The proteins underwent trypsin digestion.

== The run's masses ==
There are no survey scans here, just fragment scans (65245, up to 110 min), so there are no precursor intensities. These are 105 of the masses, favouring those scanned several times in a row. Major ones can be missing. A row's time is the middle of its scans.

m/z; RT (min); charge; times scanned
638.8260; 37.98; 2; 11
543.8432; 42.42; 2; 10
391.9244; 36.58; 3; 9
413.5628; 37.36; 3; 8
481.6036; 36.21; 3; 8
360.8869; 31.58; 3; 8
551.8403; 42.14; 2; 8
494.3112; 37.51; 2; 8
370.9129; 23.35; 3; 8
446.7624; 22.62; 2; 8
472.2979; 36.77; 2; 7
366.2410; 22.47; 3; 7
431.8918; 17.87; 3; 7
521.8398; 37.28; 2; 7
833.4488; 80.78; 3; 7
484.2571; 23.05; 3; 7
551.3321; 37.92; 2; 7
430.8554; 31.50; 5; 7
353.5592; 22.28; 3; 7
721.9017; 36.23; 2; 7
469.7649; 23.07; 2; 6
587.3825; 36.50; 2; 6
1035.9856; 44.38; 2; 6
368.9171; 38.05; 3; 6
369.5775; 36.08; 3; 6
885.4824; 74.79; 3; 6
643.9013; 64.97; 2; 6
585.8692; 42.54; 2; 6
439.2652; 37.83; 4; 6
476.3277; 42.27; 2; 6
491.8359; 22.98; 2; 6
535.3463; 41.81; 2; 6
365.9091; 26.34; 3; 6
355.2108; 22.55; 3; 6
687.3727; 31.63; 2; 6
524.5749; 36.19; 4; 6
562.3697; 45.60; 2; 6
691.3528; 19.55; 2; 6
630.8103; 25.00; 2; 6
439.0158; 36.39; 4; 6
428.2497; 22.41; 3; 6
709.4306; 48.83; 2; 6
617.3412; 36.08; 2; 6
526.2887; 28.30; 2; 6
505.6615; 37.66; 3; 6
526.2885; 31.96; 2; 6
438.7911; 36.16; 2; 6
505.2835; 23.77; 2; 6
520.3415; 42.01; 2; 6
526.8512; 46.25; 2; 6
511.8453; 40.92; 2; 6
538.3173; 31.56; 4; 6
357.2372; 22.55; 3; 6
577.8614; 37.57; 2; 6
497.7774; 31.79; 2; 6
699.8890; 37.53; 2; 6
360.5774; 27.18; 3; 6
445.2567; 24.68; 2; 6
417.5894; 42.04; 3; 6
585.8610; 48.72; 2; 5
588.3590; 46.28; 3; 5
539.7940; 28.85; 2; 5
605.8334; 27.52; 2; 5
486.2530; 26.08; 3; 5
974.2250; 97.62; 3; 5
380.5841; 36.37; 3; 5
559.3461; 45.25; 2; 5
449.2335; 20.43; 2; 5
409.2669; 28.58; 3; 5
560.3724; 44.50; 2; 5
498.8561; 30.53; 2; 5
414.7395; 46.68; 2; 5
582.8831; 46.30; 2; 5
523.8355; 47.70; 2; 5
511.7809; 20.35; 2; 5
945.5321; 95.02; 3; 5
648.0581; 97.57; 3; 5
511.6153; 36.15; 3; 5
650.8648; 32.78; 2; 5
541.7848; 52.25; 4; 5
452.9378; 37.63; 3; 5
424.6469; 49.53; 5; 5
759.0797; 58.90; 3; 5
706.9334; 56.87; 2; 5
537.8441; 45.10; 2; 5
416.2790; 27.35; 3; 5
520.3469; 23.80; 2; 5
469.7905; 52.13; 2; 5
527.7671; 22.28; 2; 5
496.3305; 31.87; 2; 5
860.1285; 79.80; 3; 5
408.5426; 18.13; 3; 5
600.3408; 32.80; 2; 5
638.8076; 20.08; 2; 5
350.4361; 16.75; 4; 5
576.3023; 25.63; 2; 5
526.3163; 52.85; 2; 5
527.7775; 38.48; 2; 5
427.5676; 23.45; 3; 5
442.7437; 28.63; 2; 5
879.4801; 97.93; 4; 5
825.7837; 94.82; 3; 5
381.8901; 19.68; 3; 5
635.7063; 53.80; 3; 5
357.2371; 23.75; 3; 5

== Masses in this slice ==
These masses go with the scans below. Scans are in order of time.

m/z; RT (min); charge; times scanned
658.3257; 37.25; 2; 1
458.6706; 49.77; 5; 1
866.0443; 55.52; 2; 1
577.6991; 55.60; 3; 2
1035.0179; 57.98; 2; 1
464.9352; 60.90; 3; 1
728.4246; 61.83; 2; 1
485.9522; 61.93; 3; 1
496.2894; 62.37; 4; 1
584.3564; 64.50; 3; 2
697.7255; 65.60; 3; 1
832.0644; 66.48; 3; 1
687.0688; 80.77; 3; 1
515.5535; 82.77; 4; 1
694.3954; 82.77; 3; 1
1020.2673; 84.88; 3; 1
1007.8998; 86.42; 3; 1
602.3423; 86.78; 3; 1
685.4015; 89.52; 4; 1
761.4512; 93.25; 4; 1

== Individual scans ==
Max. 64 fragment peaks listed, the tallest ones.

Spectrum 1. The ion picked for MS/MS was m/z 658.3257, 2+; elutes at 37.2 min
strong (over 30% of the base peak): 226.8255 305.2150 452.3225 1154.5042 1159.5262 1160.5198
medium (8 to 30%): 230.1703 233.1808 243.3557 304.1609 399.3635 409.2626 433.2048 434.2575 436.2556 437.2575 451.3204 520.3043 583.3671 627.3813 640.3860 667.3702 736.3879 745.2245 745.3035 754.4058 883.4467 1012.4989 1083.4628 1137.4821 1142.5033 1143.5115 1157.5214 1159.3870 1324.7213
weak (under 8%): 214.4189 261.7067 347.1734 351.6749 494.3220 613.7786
Marked peaks: y2 +ER (304.1609), y3 +E (433.2048), b3 +(tmtpro)-GSA (520.3043), b4 +F (667.3702), b5 +S (754.4058), b6 +E (883.4467), b7 +E (1012.4989), b5-H2O (736.3879), cleaved tag (305.2150)
Top hit: (tmtpro)-GSAFSEEER (90%)

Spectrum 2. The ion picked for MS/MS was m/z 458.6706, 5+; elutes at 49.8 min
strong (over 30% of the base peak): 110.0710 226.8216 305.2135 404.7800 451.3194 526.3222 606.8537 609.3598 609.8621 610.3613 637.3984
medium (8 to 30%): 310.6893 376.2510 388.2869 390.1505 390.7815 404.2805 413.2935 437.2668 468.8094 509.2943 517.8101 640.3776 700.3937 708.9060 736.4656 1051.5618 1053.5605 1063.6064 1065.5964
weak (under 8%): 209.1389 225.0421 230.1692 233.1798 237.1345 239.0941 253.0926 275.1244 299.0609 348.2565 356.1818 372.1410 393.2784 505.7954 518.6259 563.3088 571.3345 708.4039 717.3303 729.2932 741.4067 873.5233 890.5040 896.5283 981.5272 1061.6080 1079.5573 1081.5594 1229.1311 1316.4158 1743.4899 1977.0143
Marked peaks: y1 +K(tmtpro) (451.3194), y2 +W (637.3984), y3 +V (736.4656), y4 +H (873.5233), y4++ (437.2668), y5++ +H (505.7954), y6++ +D (563.3088), b1 +(tmtpro)-A (376.2510), b2++ +K(tmtpro) (404.7800), b3++ +Q (468.8094), b4++ +D (526.3222), b6++ +LD (640.3776), b7++ +H (708.9060), b8+++ +H (518.6259), y2-NH3++ (310.6893), b4-NH3++ (517.8101), b7-NH3++ (700.3937), a1 (348.2565), int(HV-CO) (209.1389), int(HV) (237.1345), int(DH) (253.0926), int(HH) (275.1244), int(DHH) (390.1505), Imm-H (110.0710), cleaved tag (305.2135)
Top hit: (tmtpro)-AK(tmtpro)QDLDHHVWK(tmtpro) (99%)

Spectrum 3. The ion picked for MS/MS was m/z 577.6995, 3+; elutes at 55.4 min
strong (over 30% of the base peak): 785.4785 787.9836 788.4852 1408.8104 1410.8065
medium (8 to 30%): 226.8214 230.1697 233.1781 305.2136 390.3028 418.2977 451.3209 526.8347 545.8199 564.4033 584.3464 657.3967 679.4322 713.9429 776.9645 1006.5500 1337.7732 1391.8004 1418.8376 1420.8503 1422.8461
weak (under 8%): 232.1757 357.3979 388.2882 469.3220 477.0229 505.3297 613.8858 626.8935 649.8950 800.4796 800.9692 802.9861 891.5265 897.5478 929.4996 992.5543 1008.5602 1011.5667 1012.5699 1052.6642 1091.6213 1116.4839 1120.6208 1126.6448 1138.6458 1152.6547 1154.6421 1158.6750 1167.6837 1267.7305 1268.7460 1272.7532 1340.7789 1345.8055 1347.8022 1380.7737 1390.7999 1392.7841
Marked peaks: y1 +K(tmtpro) (451.3209), y2 +L (564.4033), y3 +D (679.4322), y5++ +K(tmtpro)D (613.8858), y6++ +S (657.3967), b1 +(tmtpro)-I (418.2977), b2 +S (505.3297), b3++ +K(tmtpro) (469.3220), b4 +D (1052.6642), b4++ (526.8347), b5 +D (1167.6837), b5++ (584.3464), a1 (390.3028), cleaved tag (305.2136)
Top hit: (tmtpro)-ISK(tmtpro)DDLK(tmtpro) (50%); (tmtpro)-LSK(tmtpro)DDLK(tmtpro) (50%)
These differ only by I and L, which have the same mass.

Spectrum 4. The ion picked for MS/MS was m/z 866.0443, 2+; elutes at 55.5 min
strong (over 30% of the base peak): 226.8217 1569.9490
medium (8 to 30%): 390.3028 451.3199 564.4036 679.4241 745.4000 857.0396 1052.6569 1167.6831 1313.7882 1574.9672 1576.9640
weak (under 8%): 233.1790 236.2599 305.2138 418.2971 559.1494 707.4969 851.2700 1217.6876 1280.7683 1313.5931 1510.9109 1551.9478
Marked peaks: y1 +K(tmtpro) (451.3199), y2 +L (564.4036), y3 +D (679.4241), y6 +SK(tmtpro)D (1313.7882), b1 +(tmtpro)-I (418.2971), b4 +SK(tmtpro)D (1052.6569), b5 +D (1167.6831), b6 +L (1280.7683), a1 (390.3028), precursor-H2O++ (857.0396), cleaved tag (305.2138)
Top hit: (tmtpro)-ISK(tmtpro)DDLK(tmtpro) (45%); (tmtpro)-LSK(tmtpro)DDLK(tmtpro) (45%)
These differ only by I and L, which have the same mass.

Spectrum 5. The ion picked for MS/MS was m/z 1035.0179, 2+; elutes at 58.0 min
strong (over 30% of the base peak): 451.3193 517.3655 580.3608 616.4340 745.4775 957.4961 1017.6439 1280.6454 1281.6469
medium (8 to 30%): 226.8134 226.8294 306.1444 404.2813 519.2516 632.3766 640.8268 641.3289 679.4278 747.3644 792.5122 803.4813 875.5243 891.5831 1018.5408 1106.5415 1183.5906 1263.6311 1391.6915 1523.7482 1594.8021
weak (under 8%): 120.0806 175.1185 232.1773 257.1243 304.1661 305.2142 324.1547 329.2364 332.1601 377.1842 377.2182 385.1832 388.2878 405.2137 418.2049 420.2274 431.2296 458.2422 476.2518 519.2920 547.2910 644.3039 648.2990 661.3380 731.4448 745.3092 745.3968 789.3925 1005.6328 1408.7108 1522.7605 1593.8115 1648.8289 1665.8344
Marked peaks: y1 +R (175.1185), y4 +GAD (418.2049), y5 +T (519.2516), y6 +E (648.2990), y7 +V (747.3644), y9 +PI (957.4961), y11 +PE (1183.5906), y12 +P (1280.6454), y12++ (640.8268), y13 +Q (1408.7108), y14 +N (1522.7605), y15 +A (1593.8115), b3 +TGF (306.1444), b4 +V (405.2137), b5 +A (476.2518), b6 +A (547.2910), b7 +N (661.3380), b8 +Q (789.3925), y12-NH3 (1263.6311), y13-NH3 (1391.6915), b5-H2O (458.2422), b7-NH3 (644.3039), a4 (377.2182), a6 (519.2920), int(AAN) (257.1243), int(GFV) (304.1661), int(PPE) (324.1547), int(AANQ) (385.1832), Imm-F (120.0806), y12++ iso1 (641.3289), y12 iso1 (1281.6469), y15 iso1 (1594.8021)
Top hit: TGFVAANQPPEPIVETGADR (99%)

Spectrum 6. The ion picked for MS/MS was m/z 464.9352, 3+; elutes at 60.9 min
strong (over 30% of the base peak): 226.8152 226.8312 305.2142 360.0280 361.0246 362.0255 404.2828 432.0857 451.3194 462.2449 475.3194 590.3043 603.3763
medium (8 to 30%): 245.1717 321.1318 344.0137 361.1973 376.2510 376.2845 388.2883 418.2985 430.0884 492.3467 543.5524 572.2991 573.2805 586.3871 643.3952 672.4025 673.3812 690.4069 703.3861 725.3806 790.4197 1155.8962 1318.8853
Marked peaks: y2 +WR (361.1973), y3 +T (462.2449), y4 +Q (590.3043), y5 +L (703.3861), y6 +S (790.4197), b1 +(tmtpro)-V (404.2828), b2 +A (475.3194), b3 +Q (603.3763), b4 +S (690.4069), y4-NH3 (573.2805), b4-H2O (672.4025), b4-NH3 (673.3812), a1 (376.2845), cleaved tag (305.2142)
Top hit: (tmtpro)-VAQSLQTWR (99%)

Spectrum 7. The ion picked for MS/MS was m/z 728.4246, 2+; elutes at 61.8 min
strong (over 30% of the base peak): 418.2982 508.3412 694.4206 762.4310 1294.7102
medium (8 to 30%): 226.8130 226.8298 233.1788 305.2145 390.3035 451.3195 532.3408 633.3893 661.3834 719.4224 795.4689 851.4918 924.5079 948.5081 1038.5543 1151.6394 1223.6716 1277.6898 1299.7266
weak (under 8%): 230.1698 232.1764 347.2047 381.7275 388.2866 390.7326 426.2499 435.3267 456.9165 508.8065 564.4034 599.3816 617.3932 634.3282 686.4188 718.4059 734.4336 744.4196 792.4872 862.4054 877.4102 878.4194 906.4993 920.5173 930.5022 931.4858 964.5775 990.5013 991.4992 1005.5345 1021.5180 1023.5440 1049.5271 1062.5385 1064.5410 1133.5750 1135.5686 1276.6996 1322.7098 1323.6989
Marked peaks: y1 +K(tmtpro) (451.3195), y2 +G (508.3412), y3 +W (694.4206), y4 +T (795.4689), y5 +E (924.5079), y6 +N (1038.5543), b1 +(tmtpro)-L (418.2982), b2 +N (532.3408), b3 +E (661.3834), b4 +T (762.4310), b5 +W (948.5081), b6 +G (1005.5345), y5-H2O (906.4993), y6-NH3 (1021.5180), b4-H2O (744.4196), b5-H2O (930.5022), b5-NH3 (931.4858), a1 (390.3035), a3 (633.3893), a4 (734.4336), a5 (920.5173), precursor-H2O++ (719.4224), cleaved tag (305.2145)
Top hit: (tmtpro)-LNETWGK(tmtpro) (99%)

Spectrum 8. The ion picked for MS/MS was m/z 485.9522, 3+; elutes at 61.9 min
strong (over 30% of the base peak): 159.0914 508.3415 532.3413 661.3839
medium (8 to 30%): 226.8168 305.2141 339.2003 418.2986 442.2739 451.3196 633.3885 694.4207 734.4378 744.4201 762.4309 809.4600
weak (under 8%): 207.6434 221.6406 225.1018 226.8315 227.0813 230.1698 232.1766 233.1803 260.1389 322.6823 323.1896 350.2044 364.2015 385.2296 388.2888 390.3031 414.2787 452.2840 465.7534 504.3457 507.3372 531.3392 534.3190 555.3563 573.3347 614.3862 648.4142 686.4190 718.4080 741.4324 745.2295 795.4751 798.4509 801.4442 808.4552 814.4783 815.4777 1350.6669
Same neutral mass as scan 7, in a different charge state and at about the same time. Shared peaks include that scan's b1, b2, b3, b4, y1, y2, y3 and y4.
Marked peaks: y1 +K(tmtpro) (451.3196), y2 +G (508.3415), y3 +W (694.4207), y4 +T (795.4751), b1 +(tmtpro)-L (418.2986), b2 +N (532.3413), b3 +E (661.3839), b4 +T (762.4309), y3-NH3++ (339.2003), b4-H2O (744.4201), a1 (390.3031), a2 (504.3457), a3 (633.3885), a4 (734.4378), Imm-W (159.0914), cleaved tag (305.2141)
Top hit: (tmtpro)-LNETWGK(tmtpro) (99%)

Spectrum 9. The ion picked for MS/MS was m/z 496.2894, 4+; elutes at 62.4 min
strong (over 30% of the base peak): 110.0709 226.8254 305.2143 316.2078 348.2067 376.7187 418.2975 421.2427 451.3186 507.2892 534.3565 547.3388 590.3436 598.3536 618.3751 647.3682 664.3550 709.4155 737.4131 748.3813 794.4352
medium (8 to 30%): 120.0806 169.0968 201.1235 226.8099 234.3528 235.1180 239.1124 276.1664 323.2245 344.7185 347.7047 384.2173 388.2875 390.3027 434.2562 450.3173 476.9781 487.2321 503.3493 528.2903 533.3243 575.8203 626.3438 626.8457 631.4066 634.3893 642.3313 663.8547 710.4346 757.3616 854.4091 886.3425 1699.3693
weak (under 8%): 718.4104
Marked peaks: y2 +TR (276.1664), y8++ (507.2892), y9++ +H (575.8203), y9+++ (384.2173), y10++ +T (626.3438), y12++ +AI (718.4104), b1 +(tmtpro)-L (418.2975), b2 +E (547.3388), b3 +A (618.3751), a1 (390.3027), Imm-H (110.0709), cleaved tag (305.2143), y10++ iso1 (626.8457)
Top hit: (tmtpro)-LEAITHPLIREETR (99%)

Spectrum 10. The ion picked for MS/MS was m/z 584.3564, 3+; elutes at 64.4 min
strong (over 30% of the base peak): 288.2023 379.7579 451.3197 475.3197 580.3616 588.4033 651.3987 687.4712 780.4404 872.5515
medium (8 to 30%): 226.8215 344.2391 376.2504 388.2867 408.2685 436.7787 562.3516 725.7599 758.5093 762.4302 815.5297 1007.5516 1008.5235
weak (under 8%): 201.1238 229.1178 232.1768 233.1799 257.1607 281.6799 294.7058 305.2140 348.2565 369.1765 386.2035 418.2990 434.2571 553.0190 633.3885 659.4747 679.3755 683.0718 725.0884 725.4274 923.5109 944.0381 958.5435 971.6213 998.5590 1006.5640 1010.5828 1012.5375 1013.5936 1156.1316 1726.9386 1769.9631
Marked peaks: y1 +K(tmtpro) (451.3197), y2 +E (580.3616), y3 +A (651.3987), y4 +E (780.4404), b1 +(tmtpro)-A (376.2504), b2 +V (475.3197), b3 +L (588.4033), b4 +V (687.4712), b5 +A (758.5093), b6 +G (815.5297), b7 +G (872.5515), b8 +V (971.6213), y2-H2O (562.3516), y2-H2O++ (281.6799), y3-H2O (633.3885), y4-H2O (762.4302), a1 (348.2565), a4 (659.4747), int(VE-CO) (201.1238), int(VE) (229.1178), cleaved tag (305.2140)
Top hit: (tmtpro)-AVLVAGGVEAEK(tmtpro) (99%)

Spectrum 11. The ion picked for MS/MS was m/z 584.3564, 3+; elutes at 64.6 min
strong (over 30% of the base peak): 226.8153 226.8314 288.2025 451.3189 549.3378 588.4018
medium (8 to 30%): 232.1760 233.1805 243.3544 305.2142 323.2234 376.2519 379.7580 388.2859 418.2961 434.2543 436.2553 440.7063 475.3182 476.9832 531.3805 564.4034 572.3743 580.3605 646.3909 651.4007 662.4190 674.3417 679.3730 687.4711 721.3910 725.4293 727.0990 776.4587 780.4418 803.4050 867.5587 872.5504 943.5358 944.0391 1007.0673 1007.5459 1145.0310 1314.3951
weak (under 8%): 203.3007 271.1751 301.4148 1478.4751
Same precursor as scan 10 and at about the same time. Recurring here: that scan's b2, b3, b4, b7, y1, y2, y3 and y4.
Marked peaks: y1 +K(tmtpro) (451.3189), y2 +E (580.3605), y3 +A (651.4007), y4 +E (780.4418), b1 +(tmtpro)-A (376.2519), b2 +V (475.3182), b3 +L (588.4018), b4 +V (687.4711), b7 +AGG (872.5504), cleaved tag (305.2142)
Top hit: (tmtpro)-AVLVAGGVEAEK(tmtpro) (99%)

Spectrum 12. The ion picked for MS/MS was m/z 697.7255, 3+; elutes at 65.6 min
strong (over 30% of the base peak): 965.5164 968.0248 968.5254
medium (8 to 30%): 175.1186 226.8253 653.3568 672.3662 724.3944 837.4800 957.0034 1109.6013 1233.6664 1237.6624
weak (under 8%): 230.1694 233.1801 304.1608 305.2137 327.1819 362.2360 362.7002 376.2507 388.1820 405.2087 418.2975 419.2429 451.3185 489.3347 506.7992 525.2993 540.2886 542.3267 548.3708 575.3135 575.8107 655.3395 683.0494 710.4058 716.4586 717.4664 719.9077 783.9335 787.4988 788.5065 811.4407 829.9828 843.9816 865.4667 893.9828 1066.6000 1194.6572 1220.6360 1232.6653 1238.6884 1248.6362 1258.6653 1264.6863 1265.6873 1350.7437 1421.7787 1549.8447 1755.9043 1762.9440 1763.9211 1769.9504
Marked peaks: y1 +R (175.1186), y2 +E (304.1608), y3 +T (405.2087), y5 +GI (575.3135), y6 +P (672.3662), y9++ +ALR (506.7992), y13++ (719.9077), y14++ +Q (783.9335), y15++ +Y (865.4667), b1 +(tmtpro)-G (362.2360), b2 +Y (525.2993), b3 +Q (653.3568), b4 +A (724.3944), b5 +L (837.4800), b10++ (710.4058), b13++ +PGI (843.9816), y3-NH3 (388.1820), y6-NH3 (655.3395), y7-NH3 (811.4407), y10-NH3 (1109.6013), y11-NH3 (1237.6624), y12-NH3 (1350.7437), y13-NH3 (1421.7787), y14-NH3 (1549.8447), cleaved tag (305.2137)
Top hit: (tmtpro)-GYQALQNALRPGITER (99%)

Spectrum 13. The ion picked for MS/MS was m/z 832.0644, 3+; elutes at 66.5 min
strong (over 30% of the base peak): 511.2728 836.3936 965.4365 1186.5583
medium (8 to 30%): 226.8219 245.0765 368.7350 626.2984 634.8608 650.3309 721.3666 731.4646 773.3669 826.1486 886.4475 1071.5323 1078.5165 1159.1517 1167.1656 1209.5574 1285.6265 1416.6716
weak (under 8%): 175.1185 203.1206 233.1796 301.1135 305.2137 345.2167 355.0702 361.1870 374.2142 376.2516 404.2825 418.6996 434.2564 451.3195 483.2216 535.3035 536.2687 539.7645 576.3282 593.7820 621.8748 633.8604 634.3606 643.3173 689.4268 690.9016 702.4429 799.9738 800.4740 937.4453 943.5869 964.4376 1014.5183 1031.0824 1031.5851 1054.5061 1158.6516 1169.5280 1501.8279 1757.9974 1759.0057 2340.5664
Marked peaks: y1 +R (175.1185), y3 +QA (374.2142), y4 +H (511.2728), y5 +D (626.2984), y6 +F (773.3669), y7 +I (886.4475), y8 +Q (1014.5183), y9 +G (1071.5323), y9++ (536.2687), y10 +N(deam) (1186.5583), y10++ (593.7820), y11 +V (1285.6265), y11++ (643.3173), y12 +M (1416.6716), b1 +(tmtpro)-E (434.2564), b2 +T (535.3035), b3 +D (650.3309), b4 +A (721.3666), b5 +D (836.3936), b6 +E (965.4365), b7 +I (1078.5165), b8 +M (1209.5574), y9-NH3 (1054.5061), y10-NH3 (1169.5280), a6 (937.4453), int(DE) (245.0765), int(N(deam)GQ) (301.1135), cleaved tag (305.2137)
Top hit: (tmtpro)-ETDADEIMVN(deam)GQIFDHQAR (99%)

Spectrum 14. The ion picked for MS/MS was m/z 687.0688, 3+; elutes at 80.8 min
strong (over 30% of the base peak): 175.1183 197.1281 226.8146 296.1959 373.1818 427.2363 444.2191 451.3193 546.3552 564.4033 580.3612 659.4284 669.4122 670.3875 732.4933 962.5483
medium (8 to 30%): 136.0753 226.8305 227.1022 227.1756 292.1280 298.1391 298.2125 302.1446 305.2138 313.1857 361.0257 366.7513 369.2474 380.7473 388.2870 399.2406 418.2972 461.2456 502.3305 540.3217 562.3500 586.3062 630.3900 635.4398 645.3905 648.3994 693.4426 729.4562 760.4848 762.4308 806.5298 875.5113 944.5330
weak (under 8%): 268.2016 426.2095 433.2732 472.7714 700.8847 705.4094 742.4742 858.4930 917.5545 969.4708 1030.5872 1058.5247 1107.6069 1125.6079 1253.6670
Marked peaks: y1 +K(tmtpro) (451.3193), y2 +E (580.3612), y3 +L (693.4426), y4 +L (806.5298), y9++ (700.8847), b1 +(tmtpro)-L (418.2972), b2 +Q (546.3552), b4 +LT (760.4848), b5 +D (875.5113), b6 +S (962.5483), b7 +Y (1125.6079), b8 +Q (1253.6670), y2-H2O (562.3500), y5-NH3 (917.5545), y6-H2O++ (540.3217), b4-H2O (742.4742), b5-NH3 (858.4930), b6-H2O (944.5330), b7-H2O (1107.6069), a4 (732.4933), Imm-Y (136.0753), cleaved tag (305.2138)
Top hit: (tmtpro)-LQLTDSYQLLEK(tmtpro) (99%)

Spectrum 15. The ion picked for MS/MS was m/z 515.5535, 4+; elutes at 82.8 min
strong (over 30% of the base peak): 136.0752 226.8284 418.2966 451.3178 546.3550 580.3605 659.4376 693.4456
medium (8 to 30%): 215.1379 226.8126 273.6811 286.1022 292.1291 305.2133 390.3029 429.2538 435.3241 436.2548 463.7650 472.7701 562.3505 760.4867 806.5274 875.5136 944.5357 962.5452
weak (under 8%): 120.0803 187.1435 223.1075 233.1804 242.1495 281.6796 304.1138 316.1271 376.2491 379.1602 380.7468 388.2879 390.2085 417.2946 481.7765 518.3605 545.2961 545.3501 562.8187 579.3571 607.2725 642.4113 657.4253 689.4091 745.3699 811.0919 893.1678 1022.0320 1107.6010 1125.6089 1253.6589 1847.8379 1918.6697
The same neutral mass as scan 14, in a different charge state, but 2 min later. Recurring here: that scan's b5, b6, b7, b8, y1, y2, y3 and y4.
Marked peaks: y1 +K(tmtpro) (451.3178), y2 +E (580.3605), y3 +L (693.4456), y4 +L (806.5274), b1 +(tmtpro)-L (418.2966), b2 +Q (546.3550), b3 +L (659.4376), b4 +T (760.4867), b5 +D (875.5136), b6 +S (962.5452), b7 +Y (1125.6089), b8 +Q (1253.6589), y2-H2O (562.3505), y2-H2O++ (281.6796), b3-NH3 (642.4113), b6-H2O (944.5357), b7-H2O (1107.6010), a1 (390.3029), a2 (518.3605), int(LT-CO) (187.1435), int(LT) (215.1379), int(QL) (242.1495), int(TDS-H2O) (286.1022), int(YQ) (292.1291), int(TDS) (304.1138), int(SYQ) (379.1602), Imm-Y (136.0752), cleaved tag (305.2133)
Top hit: (tmtpro)-LQLTDSYQLLEK(tmtpro) (99%)

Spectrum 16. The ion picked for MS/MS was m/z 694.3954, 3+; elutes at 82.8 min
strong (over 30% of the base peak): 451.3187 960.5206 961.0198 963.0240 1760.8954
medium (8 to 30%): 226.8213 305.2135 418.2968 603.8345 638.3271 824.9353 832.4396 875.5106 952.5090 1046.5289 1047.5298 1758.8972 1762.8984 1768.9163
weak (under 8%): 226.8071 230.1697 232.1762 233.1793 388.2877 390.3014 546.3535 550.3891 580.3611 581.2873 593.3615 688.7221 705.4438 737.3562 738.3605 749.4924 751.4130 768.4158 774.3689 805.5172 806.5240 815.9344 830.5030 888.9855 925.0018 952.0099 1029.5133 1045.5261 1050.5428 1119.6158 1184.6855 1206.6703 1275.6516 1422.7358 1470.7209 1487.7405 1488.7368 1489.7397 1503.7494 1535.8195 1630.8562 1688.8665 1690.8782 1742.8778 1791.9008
Marked peaks: none made
Top hit: no confident match

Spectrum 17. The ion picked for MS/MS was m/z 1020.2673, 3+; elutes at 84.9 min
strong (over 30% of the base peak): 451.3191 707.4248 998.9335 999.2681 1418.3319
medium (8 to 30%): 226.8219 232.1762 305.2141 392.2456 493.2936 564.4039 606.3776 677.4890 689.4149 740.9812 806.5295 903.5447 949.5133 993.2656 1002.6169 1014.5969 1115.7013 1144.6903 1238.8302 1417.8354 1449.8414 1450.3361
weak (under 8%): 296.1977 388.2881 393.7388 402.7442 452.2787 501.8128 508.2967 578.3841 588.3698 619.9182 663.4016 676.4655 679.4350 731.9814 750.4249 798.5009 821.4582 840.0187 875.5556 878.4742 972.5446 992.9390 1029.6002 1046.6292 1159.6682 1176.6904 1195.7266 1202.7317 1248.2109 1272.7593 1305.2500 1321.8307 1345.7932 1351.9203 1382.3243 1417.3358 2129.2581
Marked peaks: y1 +K(tmtpro) (451.3191), y2 +I (564.4039), y3 +L (677.4890), y4 +E (806.5295), y5 +K(tmtpro) (1238.8302), y5++ (619.9182), y6 +I (1351.9203), y6++ (676.4655), y7++ +E (740.9812), y8++ +D (798.5009), y11++ +SNM(ox) (972.5446), y15++ (1176.6904), b1 +(tmtpro)-S (392.2456), b2 +T (493.2936), b3 +L (606.3776), b4 +T (707.4248), b6 +PV (903.5447), b7 +V (1002.6169), b8 +I (1115.7013), b9 +S (1202.7317), b17++ (1248.2109), y7-H2O++ (731.9814), y15-CH4SO++ (1144.6903), b3-H2O (588.3698), b4-H2O (689.4149), a3 (578.3841), a4 (679.4350), a6 (875.5556), precursor-CH4SO+++ (998.9335), precursor-NH3+++ (1014.5969), int(PVV) (296.1977), cleaved tag (305.2141), precursor-CH4SO+++ iso1 (999.2681)
Top hit: (tmtpro)-STLTPVVISNM(ox)DEIK(tmtpro)ELIK(tmtpro) (99%)

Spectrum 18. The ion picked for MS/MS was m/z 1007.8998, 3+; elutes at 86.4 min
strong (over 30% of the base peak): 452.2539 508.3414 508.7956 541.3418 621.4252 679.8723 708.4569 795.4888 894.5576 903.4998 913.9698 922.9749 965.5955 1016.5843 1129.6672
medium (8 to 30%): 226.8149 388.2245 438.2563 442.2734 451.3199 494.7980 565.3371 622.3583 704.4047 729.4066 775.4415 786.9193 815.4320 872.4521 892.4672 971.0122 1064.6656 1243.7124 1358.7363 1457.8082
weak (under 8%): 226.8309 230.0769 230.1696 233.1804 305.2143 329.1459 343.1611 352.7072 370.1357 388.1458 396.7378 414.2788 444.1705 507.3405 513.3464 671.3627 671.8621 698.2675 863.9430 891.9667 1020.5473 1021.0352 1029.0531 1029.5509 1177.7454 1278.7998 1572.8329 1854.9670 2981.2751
Marked peaks: y1 +K(tmtpro) (451.3199), y2 +G (508.3414), y3 +L (621.4252), y4 +S (708.4569), y5 +S (795.4888), y6 +V (894.5576), y7 +A (965.5955), y8 +V (1064.6656), y9 +L (1177.7454), y10 +T (1278.7998), b1 +(tmtpro)-H (442.2734), b2 +V (541.3418), b3 +Y (704.4047), b3++ (352.7072), b4 +A (775.4415), b4++ (388.2245), b5 +Q (903.4998), b5++ (452.2539), b6 +I (1016.5843), b6++ (508.7956), b7 +I (1129.6672), b7++ (565.3371), b8 +N (1243.7124), b8++ (622.3583), b9 +D (1358.7363), b9++ (679.8723), b10 +V (1457.8082), b10++ (729.4066), b11 +D (1572.8329), b11++ (786.9193), b12++ +G (815.4320), b13++ +N (872.4521), b14++ +T (922.9749), b16++ +LV (1029.0531), b9-NH3++ (671.3627), b13-NH3++ (863.9430), b14-H2O++ (913.9698), b15-NH3++ (971.0122), b16-NH3++ (1020.5473), a1 (414.2788), a2 (513.3464), int(ND) (230.0769), int(NDV) (329.1459), int(IND) (343.1611), int(DGNT) (388.1458), int(NDVD) (444.1705), cleaved tag (305.2143), b9-NH3++ iso1 (671.8621), b16++ iso1 (1029.5509)
Top hit: (tmtpro)-HVYAQIINDVDGNTLVAVSSLGK(tmtpro) (99%)

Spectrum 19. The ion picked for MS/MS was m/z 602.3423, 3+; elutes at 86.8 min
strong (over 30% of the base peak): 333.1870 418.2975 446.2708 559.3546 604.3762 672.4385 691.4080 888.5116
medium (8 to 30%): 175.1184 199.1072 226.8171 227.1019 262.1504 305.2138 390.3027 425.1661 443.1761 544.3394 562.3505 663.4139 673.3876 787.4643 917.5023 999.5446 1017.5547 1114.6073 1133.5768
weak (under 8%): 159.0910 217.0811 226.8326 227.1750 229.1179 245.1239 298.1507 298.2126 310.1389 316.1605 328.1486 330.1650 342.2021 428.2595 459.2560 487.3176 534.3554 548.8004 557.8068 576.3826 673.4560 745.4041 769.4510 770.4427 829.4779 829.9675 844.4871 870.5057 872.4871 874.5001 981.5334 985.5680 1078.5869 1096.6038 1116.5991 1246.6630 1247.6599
Marked peaks: y1 +R (175.1184), y2 +S (262.1504), y3 +A (333.1870), y4 +L (446.2708), y5 +L (559.3546), y6 +L (672.4385), y7 +D (787.4643), y8 +T (888.5116), y9 +E (1017.5547), y10 +P (1114.6073), y10++ (557.8068), b1 +(tmtpro)-I (418.2975), b2 +W (604.3762), b3 +S (691.4080), b5 +PE (917.5023), b7 +TD (1133.5768), b8 +L (1246.6630), y2-NH3 (245.1239), y3-NH3 (316.1605), y4-H2O (428.2595), y7-H2O (769.4510), y8-H2O (870.5057), y9-H2O (999.5446), y10-H2O (1096.6038), y10-H2O++ (548.8004), b4-H2O (770.4427), a1 (390.3027), a2 (576.3826), a3 (663.4139), int(PE-CO) (199.1072), int(TD) (217.0811), int(PE) (227.1019), int(LL) (227.1750), int(DL) (229.1179), int(LLA) (298.2126), int(PET-H2O) (310.1389), int(PET) (328.1486), int(TDL) (330.1650), int(DLL) (342.2021), int(PETD) (443.1761), Imm-W (159.0910), cleaved tag (305.2138), b8 iso1 (1247.6599)
Top hit: (tmtpro)-IWSPETDLLLASR (99%)

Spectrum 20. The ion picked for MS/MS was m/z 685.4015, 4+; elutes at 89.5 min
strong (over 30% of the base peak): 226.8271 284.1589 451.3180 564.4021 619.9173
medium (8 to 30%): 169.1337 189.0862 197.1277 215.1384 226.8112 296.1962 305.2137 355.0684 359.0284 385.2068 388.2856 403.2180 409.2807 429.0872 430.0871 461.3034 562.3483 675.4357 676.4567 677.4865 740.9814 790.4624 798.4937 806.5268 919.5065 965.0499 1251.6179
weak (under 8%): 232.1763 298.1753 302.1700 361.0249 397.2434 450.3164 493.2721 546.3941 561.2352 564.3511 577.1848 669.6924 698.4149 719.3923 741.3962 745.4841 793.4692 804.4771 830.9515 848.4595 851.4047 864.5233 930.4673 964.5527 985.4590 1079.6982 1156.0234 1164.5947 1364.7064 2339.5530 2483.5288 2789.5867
Against scan 17, this peptide measures about 320.20 Da lighter. Recurring here: that scan's y1, y2, y3, y4, y5++, y6++, y7++ and y8++.
Marked peaks: y1 +K(tmtpro) (451.3180), y2 +I (564.4021), y3 +L (677.4865), y4 +E (806.5268), y5++ +K(tmtpro) (619.9173), y6++ +I (676.4567), y7++ +E (740.9814), y8++ +D (798.4937), y11++ +SNM (964.5527), b2 +ST (189.0862), b3 +L (302.1700), b4 +T (403.2180), y2-H2O (546.3941), b3-H2O (284.1589), b4-H2O (385.2068), int(PV-CO) (169.1337), int(PV) (197.1277), int(TL) (215.1384), int(PVV) (296.1962), int(TPV) (298.1753), int(TPVV) (397.2434), int(PVVI) (409.2807), int(K(tmtpro)E) (562.3483), int(EIK(tmtpro)) (675.4357), int(DEIK(tmtpro)) (790.4624), int(EIK(tmtpro)E) (804.4771), cleaved tag (305.2137), y11++ iso1 (965.0499)
Top hit: STLTPVVISNMDEIK(tmtpro)ELIK(tmtpro) (99%)

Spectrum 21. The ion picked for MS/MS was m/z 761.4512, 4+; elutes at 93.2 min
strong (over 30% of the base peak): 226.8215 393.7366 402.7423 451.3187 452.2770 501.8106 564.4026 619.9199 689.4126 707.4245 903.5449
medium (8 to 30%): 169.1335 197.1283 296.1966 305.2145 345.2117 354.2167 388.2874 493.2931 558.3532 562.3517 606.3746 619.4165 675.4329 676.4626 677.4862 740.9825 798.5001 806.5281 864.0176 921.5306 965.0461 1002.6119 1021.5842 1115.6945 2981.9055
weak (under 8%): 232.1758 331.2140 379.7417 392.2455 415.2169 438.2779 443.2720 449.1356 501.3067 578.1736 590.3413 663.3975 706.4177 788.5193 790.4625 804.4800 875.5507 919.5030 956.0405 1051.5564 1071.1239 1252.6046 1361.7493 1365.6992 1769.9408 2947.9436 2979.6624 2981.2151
Against scan 20, the neutral mass is about 304.20 Da heavier. The peaks in common include that scan's y1, y2, y3, y4, y5++, y6++, y7++ and y8++. Shifted by that mass: that scan's b2 to 493.2931, b3 to 606.3746, b4 to 707.4245.
Marked peaks: y1 +K(tmtpro) (451.3187), y2 +I (564.4026), y3 +L (677.4862), y4 +E (806.5281), y5++ +K(tmtpro) (619.9199), y6++ +I (676.4626), y7++ +E (740.9825), y8++ +D (798.5001), y9++ +M (864.0176), b1 +(tmtpro)-S (392.2455), b2 +T (493.2931), b3 +L (606.3746), b4 +T (707.4245), b5 +P (804.4800), b6 +V (903.5449), b7 +V (1002.6119), b8 +I (1115.6945), y4-H2O (788.5193), y11-NH3++ (956.0405), b4-H2O (689.4126), a6 (875.5507), int(PV-CO) (169.1335), int(PV) (197.1283), int(PVV) (296.1966), int(K(tmtpro)E) (562.3517), int(EIK(tmtpro)) (675.4329), int(DEIK(tmtpro)) (790.4625), cleaved tag (305.2145)
Top hit: (tmtpro)-STLTPVVISNMDEIK(tmtpro)ELIK(tmtpro) (99%)

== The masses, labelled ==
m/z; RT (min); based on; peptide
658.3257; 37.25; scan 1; (tmtpro)-GSAFSEEER
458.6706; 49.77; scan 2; (tmtpro)-AK(tmtpro)QDLDHHVWK(tmtpro)
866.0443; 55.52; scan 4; (tmtpro)-ISK(tmtpro)DDLK(tmtpro) (I or L uncertain)
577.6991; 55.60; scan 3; (tmtpro)-ISK(tmtpro)DDLK(tmtpro) (I or L uncertain)
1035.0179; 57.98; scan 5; TGFVAANQPPEPIVETGADR
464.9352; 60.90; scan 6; (tmtpro)-VAQSLQTWR
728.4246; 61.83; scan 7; (tmtpro)-LNETWGK(tmtpro)
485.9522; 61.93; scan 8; (tmtpro)-LNETWGK(tmtpro)
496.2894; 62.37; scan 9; (tmtpro)-LEAITHPLIREETR
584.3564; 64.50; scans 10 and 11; (tmtpro)-AVLVAGGVEAEK(tmtpro)
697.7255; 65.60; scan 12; (tmtpro)-GYQALQNALRPGITER
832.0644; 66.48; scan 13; (tmtpro)-ETDADEIMVN(deam)GQIFDHQAR
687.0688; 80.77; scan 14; (tmtpro)-LQLTDSYQLLEK(tmtpro)
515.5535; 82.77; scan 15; (tmtpro)-LQLTDSYQLLEK(tmtpro)
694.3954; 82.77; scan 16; unknown
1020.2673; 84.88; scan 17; (tmtpro)-STLTPVVISNM(ox)DEIK(tmtpro)ELIK(tmtpro)
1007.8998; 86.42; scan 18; (tmtpro)-HVYAQIINDVDGNTLVAVSSLGK(tmtpro)
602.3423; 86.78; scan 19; (tmtpro)-IWSPETDLLLASR
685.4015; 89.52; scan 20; STLTPVVISNMDEIK(tmtpro)ELIK(tmtpro)
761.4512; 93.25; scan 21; (tmtpro)-STLTPVVISNMDEIK(tmtpro)ELIK(tmtpro)